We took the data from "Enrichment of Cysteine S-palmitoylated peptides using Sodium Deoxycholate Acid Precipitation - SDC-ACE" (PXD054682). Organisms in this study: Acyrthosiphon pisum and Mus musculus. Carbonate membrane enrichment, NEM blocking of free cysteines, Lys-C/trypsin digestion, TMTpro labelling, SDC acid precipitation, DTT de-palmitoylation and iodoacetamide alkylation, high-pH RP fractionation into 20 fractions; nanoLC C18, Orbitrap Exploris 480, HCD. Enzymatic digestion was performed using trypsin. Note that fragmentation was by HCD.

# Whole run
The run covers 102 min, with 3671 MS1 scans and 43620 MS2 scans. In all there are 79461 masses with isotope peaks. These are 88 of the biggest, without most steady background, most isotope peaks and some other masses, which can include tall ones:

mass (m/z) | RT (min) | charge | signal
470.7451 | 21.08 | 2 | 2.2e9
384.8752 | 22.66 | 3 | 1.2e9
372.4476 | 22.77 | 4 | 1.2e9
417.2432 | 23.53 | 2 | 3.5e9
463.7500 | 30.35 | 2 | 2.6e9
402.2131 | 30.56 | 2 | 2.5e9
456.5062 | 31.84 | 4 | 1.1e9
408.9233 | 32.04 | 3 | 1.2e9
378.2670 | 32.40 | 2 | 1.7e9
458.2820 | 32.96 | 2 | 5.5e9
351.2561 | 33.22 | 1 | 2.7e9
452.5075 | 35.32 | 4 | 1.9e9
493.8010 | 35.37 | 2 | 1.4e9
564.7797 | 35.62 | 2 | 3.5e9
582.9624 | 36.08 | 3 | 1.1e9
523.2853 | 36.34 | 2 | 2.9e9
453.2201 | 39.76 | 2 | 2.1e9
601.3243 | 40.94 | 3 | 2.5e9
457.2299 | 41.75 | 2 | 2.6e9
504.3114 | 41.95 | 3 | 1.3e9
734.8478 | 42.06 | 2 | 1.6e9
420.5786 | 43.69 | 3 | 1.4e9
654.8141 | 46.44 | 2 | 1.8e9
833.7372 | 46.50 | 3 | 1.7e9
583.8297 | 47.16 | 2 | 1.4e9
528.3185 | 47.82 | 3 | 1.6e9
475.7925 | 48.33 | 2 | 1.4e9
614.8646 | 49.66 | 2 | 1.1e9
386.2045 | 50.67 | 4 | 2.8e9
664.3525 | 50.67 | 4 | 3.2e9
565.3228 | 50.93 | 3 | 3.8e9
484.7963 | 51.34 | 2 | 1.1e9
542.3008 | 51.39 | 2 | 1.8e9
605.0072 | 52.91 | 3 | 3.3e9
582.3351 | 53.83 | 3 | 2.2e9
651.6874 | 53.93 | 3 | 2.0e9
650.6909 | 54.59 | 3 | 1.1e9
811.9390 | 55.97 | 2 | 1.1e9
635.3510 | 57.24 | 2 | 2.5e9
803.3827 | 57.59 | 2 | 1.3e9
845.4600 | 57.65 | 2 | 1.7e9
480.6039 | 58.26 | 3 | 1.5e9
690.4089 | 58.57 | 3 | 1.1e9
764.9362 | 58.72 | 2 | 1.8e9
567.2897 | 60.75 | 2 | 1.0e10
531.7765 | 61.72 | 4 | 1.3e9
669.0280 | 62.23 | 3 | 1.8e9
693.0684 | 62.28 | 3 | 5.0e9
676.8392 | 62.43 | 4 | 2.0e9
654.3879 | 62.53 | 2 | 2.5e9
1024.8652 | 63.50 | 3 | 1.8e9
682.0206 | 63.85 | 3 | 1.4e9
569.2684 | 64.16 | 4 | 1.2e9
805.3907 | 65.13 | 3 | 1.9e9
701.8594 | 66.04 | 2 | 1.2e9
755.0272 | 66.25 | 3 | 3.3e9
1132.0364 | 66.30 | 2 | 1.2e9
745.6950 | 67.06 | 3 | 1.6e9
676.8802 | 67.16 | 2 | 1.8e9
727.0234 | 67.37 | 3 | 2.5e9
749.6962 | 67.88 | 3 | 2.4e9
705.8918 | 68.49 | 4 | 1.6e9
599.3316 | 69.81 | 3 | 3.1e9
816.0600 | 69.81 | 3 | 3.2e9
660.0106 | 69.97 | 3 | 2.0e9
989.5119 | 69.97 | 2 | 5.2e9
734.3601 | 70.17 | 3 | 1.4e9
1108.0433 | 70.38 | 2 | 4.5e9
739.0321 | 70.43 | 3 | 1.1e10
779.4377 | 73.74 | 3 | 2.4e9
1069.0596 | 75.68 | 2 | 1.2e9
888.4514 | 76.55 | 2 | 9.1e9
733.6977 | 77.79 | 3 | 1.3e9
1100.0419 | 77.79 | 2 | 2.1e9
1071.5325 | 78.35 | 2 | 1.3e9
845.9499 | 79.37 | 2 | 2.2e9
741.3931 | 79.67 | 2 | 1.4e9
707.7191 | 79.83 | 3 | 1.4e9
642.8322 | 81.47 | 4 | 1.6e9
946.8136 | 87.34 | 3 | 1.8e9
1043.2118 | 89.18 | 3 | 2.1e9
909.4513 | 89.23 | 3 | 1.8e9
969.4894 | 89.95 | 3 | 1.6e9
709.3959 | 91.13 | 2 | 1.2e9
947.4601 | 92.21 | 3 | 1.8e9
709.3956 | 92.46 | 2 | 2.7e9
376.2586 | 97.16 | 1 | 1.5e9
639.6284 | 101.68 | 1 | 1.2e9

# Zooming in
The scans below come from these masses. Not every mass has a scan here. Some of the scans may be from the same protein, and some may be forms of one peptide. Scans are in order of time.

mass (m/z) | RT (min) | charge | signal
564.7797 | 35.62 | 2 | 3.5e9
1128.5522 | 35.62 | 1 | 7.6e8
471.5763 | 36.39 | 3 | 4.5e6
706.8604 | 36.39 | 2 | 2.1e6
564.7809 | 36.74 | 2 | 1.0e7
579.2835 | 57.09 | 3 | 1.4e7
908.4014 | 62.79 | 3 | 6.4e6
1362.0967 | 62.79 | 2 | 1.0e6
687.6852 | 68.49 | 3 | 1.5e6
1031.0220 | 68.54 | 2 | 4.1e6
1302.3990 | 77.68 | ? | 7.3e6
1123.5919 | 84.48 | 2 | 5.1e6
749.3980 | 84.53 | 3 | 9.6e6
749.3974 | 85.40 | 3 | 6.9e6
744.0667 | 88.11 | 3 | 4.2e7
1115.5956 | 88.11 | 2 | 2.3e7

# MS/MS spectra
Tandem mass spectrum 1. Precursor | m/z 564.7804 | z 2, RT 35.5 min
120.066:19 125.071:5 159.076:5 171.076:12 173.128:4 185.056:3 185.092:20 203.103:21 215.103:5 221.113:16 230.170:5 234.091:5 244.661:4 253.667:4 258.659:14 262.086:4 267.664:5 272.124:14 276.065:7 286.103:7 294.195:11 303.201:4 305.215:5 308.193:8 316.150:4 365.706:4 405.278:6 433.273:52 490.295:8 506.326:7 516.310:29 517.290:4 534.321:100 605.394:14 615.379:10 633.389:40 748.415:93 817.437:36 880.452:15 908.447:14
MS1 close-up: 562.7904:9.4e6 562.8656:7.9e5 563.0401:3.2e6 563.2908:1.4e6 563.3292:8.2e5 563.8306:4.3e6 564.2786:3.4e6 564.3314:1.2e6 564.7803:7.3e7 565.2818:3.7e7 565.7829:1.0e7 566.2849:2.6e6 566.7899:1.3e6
Ion assignments: {"y1 +T": 120.066, "y2 +T": 221.113, "b1 +[TMTpro]-Q": 433.273, "b2 +T": 534.321, "b3 +V": 633.389, "b4 +D": 748.415, "b5 +C[Carbamidomethyl]": 908.447, "y2-H2O": 203.103, "b2-H2O": 516.310, "b2-NH3": 517.290, "b3-H2O": 615.379, "a1": 405.278, "a2": 506.326, "a3": 605.394, "a5": 880.452, "int VD": 215.103, "int C[Carbamidomethyl]T-CO": 234.091, "int C[Carbamidomethyl]T": 262.086, "int DC[Carbamidomethyl]": 276.065, "int TVD": 316.150, "tag ion": 305.215}
Suggested sequence: [TMTpro]-QTVDC[Carbamidomethyl]TT
Conf.: 99%
Source protein: Mitochondrial brown fat uncoupling protein 1 (Ucp1, P12242)

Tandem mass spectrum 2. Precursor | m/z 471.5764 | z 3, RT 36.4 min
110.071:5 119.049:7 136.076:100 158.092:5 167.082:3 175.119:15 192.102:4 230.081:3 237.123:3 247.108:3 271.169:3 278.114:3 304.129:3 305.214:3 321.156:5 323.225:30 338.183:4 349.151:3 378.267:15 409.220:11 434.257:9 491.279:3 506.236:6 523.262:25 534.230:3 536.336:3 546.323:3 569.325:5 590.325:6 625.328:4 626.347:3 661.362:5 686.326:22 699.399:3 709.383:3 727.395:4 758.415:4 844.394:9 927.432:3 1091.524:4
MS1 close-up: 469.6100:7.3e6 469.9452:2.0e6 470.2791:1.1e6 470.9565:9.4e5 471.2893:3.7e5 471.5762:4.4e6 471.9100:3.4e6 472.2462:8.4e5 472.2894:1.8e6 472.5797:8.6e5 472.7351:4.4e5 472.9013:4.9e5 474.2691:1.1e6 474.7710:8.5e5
Ion assignments: {"y1 +R": 175.119, "y2 +Y": 338.183, "y3 +A": 409.220, "y4 +N": 523.262, "y5 +Y": 686.326, "y7 +GT": 844.394, "b2 +[TMTpro]-YT": 569.325, "b3 +G": 626.347, "b4 +T": 727.395, "y1-NH3": 158.092, "y2-NH3": 321.156, "y4-NH3": 506.236, "y8-H2O": 927.432, "b4-H2O": 709.383, "a4": 699.399, "int YN": 278.114, "int YNA": 349.151, "Imm-Y": 136.076, "tag ion": 305.214}
Suggested sequence: [TMTpro]-YTGTYNAYR
Conf.: 99%
Source protein: Mitochondrial brown fat uncoupling protein 1 (Ucp1, P12242)

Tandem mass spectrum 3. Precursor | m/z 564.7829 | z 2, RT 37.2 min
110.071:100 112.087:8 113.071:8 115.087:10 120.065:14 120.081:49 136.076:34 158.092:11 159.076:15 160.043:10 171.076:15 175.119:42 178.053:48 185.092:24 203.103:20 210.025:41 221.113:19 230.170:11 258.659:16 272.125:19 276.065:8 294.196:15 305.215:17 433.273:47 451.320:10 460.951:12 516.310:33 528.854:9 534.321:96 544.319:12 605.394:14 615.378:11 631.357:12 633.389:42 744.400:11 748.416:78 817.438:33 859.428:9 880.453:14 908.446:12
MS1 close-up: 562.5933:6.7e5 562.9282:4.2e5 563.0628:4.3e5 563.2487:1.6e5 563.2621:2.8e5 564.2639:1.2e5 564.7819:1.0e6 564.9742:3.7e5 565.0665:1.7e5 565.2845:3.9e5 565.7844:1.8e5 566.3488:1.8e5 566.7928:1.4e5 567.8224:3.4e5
Same precursor as scan 1, but 2 min later. Recurring here: that scan's b1, b2, b3, b4, b5, y1 and y2.
Ion assignments: {"y1 +T": 120.065, "y2 +T": 221.113, "b1 +[TMTpro]-Q": 433.273, "b2 +T": 534.321, "b3 +V": 633.389, "b4 +D": 748.416, "b5 +C[Carbamidomethyl]": 908.446, "y2-H2O": 203.103, "b2-H2O": 516.310, "b3-H2O": 615.378, "a3": 605.394, "a5": 880.453, "tag ion": 305.215}
Suggested sequence: [TMTpro]-QTVDC[Carbamidomethyl]TT
Conf.: 99%
Source protein: Mitochondrial brown fat uncoupling protein 1 (Ucp1, P12242)

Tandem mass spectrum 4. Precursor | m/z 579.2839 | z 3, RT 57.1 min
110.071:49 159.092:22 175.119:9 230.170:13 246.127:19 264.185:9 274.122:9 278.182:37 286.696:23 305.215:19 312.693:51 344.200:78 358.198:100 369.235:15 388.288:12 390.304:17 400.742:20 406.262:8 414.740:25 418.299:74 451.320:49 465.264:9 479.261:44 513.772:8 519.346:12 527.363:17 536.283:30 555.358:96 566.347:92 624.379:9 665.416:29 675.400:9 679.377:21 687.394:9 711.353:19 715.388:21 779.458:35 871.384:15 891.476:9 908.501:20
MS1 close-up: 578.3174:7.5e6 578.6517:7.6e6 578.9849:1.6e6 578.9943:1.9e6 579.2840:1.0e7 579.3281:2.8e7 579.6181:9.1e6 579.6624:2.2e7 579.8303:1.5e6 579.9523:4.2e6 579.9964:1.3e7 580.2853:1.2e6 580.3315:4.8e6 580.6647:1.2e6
Ion assignments: {"y1 +R": 175.119, "y6": 711.353, "y7 +C[Carbamidomethyl]": 871.384, "b1 +[TMTpro]-T": 406.262, "b2 +L": 519.346, "b3 +C[Carbamidomethyl]": 679.377, "Imm-H": 110.071, "Imm-W": 159.092, "tag ion": 305.215}
Suggested sequence: [TMTpro]-TLC[Carbamidomethyl]WC[Carbamidomethyl]GVQHDR
Conf.: 90%
Source protein: Sodium-coupled monocarboxylate transporter 2 (Slc5a12, Q49B93)

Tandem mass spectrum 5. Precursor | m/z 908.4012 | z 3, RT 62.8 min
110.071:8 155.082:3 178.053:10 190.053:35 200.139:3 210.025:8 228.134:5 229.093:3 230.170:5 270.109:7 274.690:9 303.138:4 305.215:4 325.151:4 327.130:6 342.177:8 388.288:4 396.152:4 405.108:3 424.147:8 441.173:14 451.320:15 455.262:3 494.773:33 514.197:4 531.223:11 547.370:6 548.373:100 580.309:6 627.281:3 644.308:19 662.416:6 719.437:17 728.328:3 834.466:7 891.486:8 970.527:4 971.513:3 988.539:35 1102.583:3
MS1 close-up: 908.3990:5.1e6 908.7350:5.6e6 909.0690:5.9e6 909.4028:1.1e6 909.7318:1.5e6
Ion assignments: {"y1 +K[TMTpro]": 451.320, "y2 +P": 548.373, "y2++": 274.690, "y3 +N": 662.416, "y4 +G": 719.437, "y5 +D": 834.466, "y6 +G": 891.486, "y7 +P": 988.539, "y7++": 494.773, "y8 +N": 1102.583, "b1 +[Acetyl]-M[Oxidation]": 190.053, "b2 +L": 303.138, "b4 +NN": 531.223, "b5 +L": 644.308, "y7-H2O": 970.527, "y7-NH3": 971.513, "b4-NH3": 514.197, "b5-CH4SO": 580.309, "b5-NH3": 627.281, "b6-NH3": 728.328, "int PG": 155.082, "int LN-CO": 200.139, "int LN": 228.134, "int NN": 229.093, "int PGD": 270.109, "int PGDG": 327.130, "int LNN": 342.177, "int DC[Carbamidomethyl]E": 405.108, "int PGDGN": 441.173, "int LNNL": 455.262, "tag ion": 305.215}
Suggested sequence: [Acetyl]-M[Oxidation]LNNLTDC[Carbamidomethyl]EDGDGGANPGDGNPK[TMTpro]
Conf.: 99%
Source protein: Isoform 2 of Solute carrier family 12 member 5 (Slc12a5, Q91V14-2) (or a close relative)

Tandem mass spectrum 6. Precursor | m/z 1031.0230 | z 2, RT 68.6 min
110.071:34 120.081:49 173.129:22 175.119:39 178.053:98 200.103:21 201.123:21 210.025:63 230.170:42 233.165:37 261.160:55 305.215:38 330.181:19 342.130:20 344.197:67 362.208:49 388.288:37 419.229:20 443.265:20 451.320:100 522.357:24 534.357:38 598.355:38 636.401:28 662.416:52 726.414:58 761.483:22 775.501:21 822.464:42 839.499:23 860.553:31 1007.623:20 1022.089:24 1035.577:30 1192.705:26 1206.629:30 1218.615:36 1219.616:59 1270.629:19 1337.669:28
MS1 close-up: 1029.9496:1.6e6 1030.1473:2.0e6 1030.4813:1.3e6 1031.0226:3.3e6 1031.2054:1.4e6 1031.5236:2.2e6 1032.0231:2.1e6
Ion assignments: {"y1 +K[TMTpro]": 451.320, "y2 +M[Oxidation]": 598.355, "y3 +Q": 726.414, "y4 +I": 839.499, "y8": 1270.629, "b2 +IF": 261.160, "b3 +T": 362.208, "y2-CH4SO": 534.357, "y3-CH4SO": 662.416, "y4-CH4SO": 775.501, "y4-NH3": 822.464, "y8-CH4SO": 1206.629, "y9-CH4SO": 1337.669, "b3-H2O": 344.197, "b4-H2O": 443.265, "a2": 233.165, "int FTVA": 419.229, "Imm-F": 120.081, "tag ion": 305.215}
Suggested sequence: IFTVAQMDDNSIQM[Oxidation]K[TMTpro]
Conf.: 99%
Source protein: Isoform 2 of Solute carrier family 12 member 5 (Slc12a5, Q91V14-2) (or a close relative)

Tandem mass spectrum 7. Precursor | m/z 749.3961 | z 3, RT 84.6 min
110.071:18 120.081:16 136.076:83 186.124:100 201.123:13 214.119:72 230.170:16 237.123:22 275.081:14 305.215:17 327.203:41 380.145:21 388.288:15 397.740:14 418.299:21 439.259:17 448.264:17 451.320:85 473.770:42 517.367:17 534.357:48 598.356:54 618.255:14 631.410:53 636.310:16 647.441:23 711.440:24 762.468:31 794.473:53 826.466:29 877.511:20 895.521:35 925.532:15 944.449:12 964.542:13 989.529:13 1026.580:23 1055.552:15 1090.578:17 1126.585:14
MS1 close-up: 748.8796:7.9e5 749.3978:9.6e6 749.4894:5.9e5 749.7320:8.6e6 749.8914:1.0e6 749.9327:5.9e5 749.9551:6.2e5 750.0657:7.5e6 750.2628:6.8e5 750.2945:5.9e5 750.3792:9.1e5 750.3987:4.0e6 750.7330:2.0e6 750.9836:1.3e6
Ion assignments: {"y1 +K[TMTpro]": 451.320, "y2 +M[Oxidation]": 598.356, "y3 +L": 711.440, "y4 +D": 826.466, "y5 +Y": 989.529, "y6 +T": 1090.578, "b2 +NV": 214.119, "b3 +I": 327.203, "b8": 944.449, "y2-CH4SO": 534.357, "y3-CH4SO": 647.441, "y4-CH4SO": 762.468, "y5-CH4SO": 925.532, "y6-CH4SO": 1026.580, "a2": 186.124, "int VT": 201.123, "int NC[Carbamidomethyl]": 275.081, "int TYD": 380.145, "Imm-Y": 136.076, "tag ion": 305.215}
Suggested sequence: NVIINC[Carbamidomethyl]TELVTYDLM[Oxidation]K[TMTpro]
Conf.: 99%
Source protein: Mitochondrial brown fat uncoupling protein 1 (Ucp1, P12242)

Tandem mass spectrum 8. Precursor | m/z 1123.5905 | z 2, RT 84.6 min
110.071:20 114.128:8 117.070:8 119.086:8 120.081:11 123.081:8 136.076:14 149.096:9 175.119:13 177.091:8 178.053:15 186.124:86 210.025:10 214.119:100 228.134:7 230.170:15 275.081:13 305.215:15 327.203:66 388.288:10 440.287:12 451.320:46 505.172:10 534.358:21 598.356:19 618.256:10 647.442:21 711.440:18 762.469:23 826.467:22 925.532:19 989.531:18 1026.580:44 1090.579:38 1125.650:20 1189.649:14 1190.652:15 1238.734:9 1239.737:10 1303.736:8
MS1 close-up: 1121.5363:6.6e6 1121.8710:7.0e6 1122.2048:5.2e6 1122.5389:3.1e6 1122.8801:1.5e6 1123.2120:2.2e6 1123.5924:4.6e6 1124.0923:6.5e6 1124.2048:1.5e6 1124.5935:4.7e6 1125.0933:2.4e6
Same neutral mass as scan 7, in a different charge state and at about the same time. Shared peaks include scan 7's b2, b3, y1, y2, y3, y4, y5 and y6.
Ion assignments: {"y1 +K[TMTpro]": 451.320, "y2 +M[Oxidation]": 598.356, "y3 +L": 711.440, "y4 +D": 826.467, "y5 +Y": 989.531, "y6 +T": 1090.579, "y7 +V": 1189.649, "b2 +NV": 214.119, "b3 +I": 327.203, "b4 +I": 440.287, "y2-CH4SO": 534.358, "y3-CH4SO": 647.442, "y4-CH4SO": 762.469, "y5-CH4SO": 925.532, "y6-CH4SO": 1026.580, "y7-CH4SO": 1125.650, "y8-CH4SO": 1238.734, "a2": 186.124, "int IN": 228.134, "int NC[Carbamidomethyl]": 275.081, "int NC[Carbamidomethyl]TE": 505.172, "Imm-Y": 136.076, "tag ion": 305.215, "y7 isotope": 1190.652, "y8-CH4SO isotope": 1239.737}
Suggested sequence: NVIINC[Carbamidomethyl]TELVTYDLM[Oxidation]K[TMTpro]
Conf.: 99%
Source protein: Mitochondrial brown fat uncoupling protein 1 (Ucp1, P12242)

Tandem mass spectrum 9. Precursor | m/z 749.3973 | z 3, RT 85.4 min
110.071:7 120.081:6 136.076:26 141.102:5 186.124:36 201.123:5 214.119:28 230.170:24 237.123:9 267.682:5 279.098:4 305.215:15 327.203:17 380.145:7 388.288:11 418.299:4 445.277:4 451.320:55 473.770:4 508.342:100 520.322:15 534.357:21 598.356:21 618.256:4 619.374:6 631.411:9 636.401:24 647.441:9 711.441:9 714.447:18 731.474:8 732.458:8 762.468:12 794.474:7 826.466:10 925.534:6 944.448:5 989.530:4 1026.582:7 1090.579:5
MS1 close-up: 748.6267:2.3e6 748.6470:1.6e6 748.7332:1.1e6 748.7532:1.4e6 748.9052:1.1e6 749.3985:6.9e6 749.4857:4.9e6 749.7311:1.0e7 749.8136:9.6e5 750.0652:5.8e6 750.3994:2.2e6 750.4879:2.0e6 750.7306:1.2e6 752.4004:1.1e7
The same precursor as scan 7. Recurring here: scan 7's b3, b8, y1, y2, y3, y4, y5 and y6.
Ion assignments: {"y1 +K[TMTpro]": 451.320, "y2 +M[Oxidation]": 598.356, "y3 +L": 711.441, "y4 +D": 826.466, "y5 +Y": 989.530, "y6 +T": 1090.579, "b2 +NV": 214.119, "b3 +I": 327.203, "b8": 944.448, "y2-CH4SO": 534.357, "y3-CH4SO": 647.441, "y4-CH4SO": 762.468, "y5-CH4SO": 925.534, "y6-CH4SO": 1026.582, "a2": 186.124, "int TYD": 380.145, "Imm-Y": 136.076, "tag ion": 305.215}
Suggested sequence: NVIINC[Carbamidomethyl]TELVTYDLM[Oxidation]K[TMTpro]
Conf.: 99%
Source protein: Mitochondrial brown fat uncoupling protein 1 (Ucp1, P12242)

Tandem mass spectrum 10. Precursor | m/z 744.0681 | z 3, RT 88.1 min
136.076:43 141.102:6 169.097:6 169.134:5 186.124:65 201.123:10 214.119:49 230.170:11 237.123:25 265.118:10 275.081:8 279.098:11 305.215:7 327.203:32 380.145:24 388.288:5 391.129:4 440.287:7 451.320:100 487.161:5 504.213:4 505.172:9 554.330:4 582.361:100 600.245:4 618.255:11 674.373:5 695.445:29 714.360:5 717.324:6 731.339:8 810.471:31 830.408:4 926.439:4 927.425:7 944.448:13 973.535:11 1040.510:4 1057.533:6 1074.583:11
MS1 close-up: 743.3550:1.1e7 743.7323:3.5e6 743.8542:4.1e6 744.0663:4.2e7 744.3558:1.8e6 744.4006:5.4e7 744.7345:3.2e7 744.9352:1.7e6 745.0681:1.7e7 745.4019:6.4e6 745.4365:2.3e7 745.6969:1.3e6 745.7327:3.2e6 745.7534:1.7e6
Relative to scan 8, this peptide measures about 15.98 Da lighter. Recurring here: that scan's b2, b3, b4 and y1. Shifted by that mass: that scan's y2 to 582.361, y3 to 695.445, y4 to 810.471, y5 to 973.535, y6 to 1074.583.
Ion assignments: {"y1 +K[TMTpro]": 451.320, "y2 +M": 582.361, "y3 +L": 695.445, "y4 +D": 810.471, "y5 +Y": 973.535, "y6 +T": 1074.583, "b2 +NV": 214.119, "b3 +I": 327.203, "b4 +I": 440.287, "b5 +N": 554.330, "b6 +C[Carbamidomethyl]": 714.360, "b8 +TE": 944.448, "b9 +L": 1057.533, "b8-H2O": 926.439, "b8-NH3": 927.425, "b9-NH3": 1040.510, "a2": 186.124, "int VT": 201.123, "int TY-CO": 237.123, "int TY": 265.118, "int NC[Carbamidomethyl]": 275.081, "int YD": 279.098, "int TYD": 380.145, "int C[Carbamidomethyl]TE": 391.129, "int C[Carbamidomethyl]TEL": 504.213, "int NC[Carbamidomethyl]TE": 505.172, "Imm-Y": 136.076, "tag ion": 305.215}
Suggested sequence: NVIINC[Carbamidomethyl]TELVTYDLMK[TMTpro]
Conf.: 99%
Source protein: Mitochondrial brown fat uncoupling protein 1 (Ucp1, P12242)

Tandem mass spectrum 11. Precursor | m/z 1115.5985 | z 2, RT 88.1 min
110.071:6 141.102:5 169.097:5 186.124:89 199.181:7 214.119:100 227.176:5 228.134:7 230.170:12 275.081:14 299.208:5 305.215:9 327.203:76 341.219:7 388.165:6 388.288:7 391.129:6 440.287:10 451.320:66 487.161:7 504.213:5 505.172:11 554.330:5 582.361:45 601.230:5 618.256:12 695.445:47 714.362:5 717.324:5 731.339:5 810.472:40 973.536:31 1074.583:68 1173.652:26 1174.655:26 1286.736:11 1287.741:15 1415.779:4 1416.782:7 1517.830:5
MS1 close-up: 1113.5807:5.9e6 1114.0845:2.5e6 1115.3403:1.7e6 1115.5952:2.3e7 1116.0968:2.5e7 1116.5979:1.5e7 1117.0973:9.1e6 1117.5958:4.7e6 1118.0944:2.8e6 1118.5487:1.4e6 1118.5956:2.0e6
Same neutral mass as scan 10, in a different charge state and at about the same time. Shared peaks include scan 10's b5, b6, y1, y2, y3, y4, y5 and y6.
Ion assignments: {"y1 +K[TMTpro]": 451.320, "y2 +M": 582.361, "y3 +L": 695.445, "y4 +D": 810.472, "y5 +Y": 973.536, "y6 +T": 1074.583, "y7 +V": 1173.652, "y8 +L": 1286.736, "y9 +E": 1415.779, "b2 +NV": 214.119, "b3 +I": 327.203, "b4 +I": 440.287, "b5 +N": 554.330, "b6 +C[Carbamidomethyl]": 714.362, "a2": 186.124, "a3": 299.208, "int II-CO": 199.181, "int II": 227.176, "int IN": 228.134, "int NC[Carbamidomethyl]": 275.081, "int IIN": 341.219, "int INC[Carbamidomethyl]": 388.165, "int C[Carbamidomethyl]TE": 391.129, "int C[Carbamidomethyl]TEL": 504.213, "int NC[Carbamidomethyl]TE": 505.172, "tag ion": 305.215, "y7 isotope": 1174.655, "y8 isotope": 1287.741, "y9 isotope": 1416.782}
Suggested sequence: NVIINC[Carbamidomethyl]TELVTYDLMK[TMTpro]
Conf.: 99%
Source protein: Mitochondrial brown fat uncoupling protein 1 (Ucp1, P12242)

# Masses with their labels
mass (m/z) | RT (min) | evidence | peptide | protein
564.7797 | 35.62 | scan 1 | [TMTpro]-QTVDC[Carbamidomethyl]TT | Ucp1
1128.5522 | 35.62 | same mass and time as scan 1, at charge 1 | [TMTpro]-QTVDC[Carbamidomethyl]TT | Ucp1
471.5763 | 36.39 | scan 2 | [TMTpro]-YTGTYNAYR | Ucp1
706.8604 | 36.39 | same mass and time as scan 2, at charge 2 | [TMTpro]-YTGTYNAYR | Ucp1
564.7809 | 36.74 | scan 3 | [TMTpro]-QTVDC[Carbamidomethyl]TT | Ucp1
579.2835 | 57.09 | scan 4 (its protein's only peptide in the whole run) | [TMTpro]-TLC[Carbamidomethyl]WC[Carbamidomethyl]GVQHDR | Slc5a12 (rests on one peptide)
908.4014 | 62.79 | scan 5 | [Acetyl]-M[Oxidation]LNNLTDC[Carbamidomethyl]EDGDGGANPGDGNPK[TMTpro] | Slc12a5 (or a close relative)
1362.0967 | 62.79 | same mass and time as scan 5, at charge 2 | [Acetyl]-M[Oxidation]LNNLTDC[Carbamidomethyl]EDGDGGANPGDGNPK[TMTpro] | Slc12a5 (or a close relative)
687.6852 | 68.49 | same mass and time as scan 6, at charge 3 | IFTVAQMDDNSIQM[Oxidation]K[TMTpro] | Slc12a5 (or a close relative)
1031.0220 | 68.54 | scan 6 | IFTVAQMDDNSIQM[Oxidation]K[TMTpro] | Slc12a5 (or a close relative)
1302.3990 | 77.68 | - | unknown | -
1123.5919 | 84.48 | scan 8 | NVIINC[Carbamidomethyl]TELVTYDLM[Oxidation]K[TMTpro] | Ucp1
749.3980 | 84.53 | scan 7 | NVIINC[Carbamidomethyl]TELVTYDLM[Oxidation]K[TMTpro] | Ucp1
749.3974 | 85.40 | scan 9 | NVIINC[Carbamidomethyl]TELVTYDLM[Oxidation]K[TMTpro] | Ucp1
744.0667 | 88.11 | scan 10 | NVIINC[Carbamidomethyl]TELVTYDLMK[TMTpro] | Ucp1
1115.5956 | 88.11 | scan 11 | NVIINC[Carbamidomethyl]TELVTYDLMK[TMTpro] | Ucp1

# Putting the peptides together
- Scans 1, 2, 3, 7, 8, 9, 10 and 11: 3 peptides of Mitochondrial brown fat uncoupling protein 1 (Ucp1, P12242). These scans cover residues 154-162, 184-199 and 301-307 of its 307 residues.
- Scans 5 and 6: 2 peptides of Isoform 2 of Solute carrier family 12 member 5 (Slc12a5, Q91V14-2). These scans cover residues 1-23 and 858-872 of its 1115 residues. Each could also come from a close relative.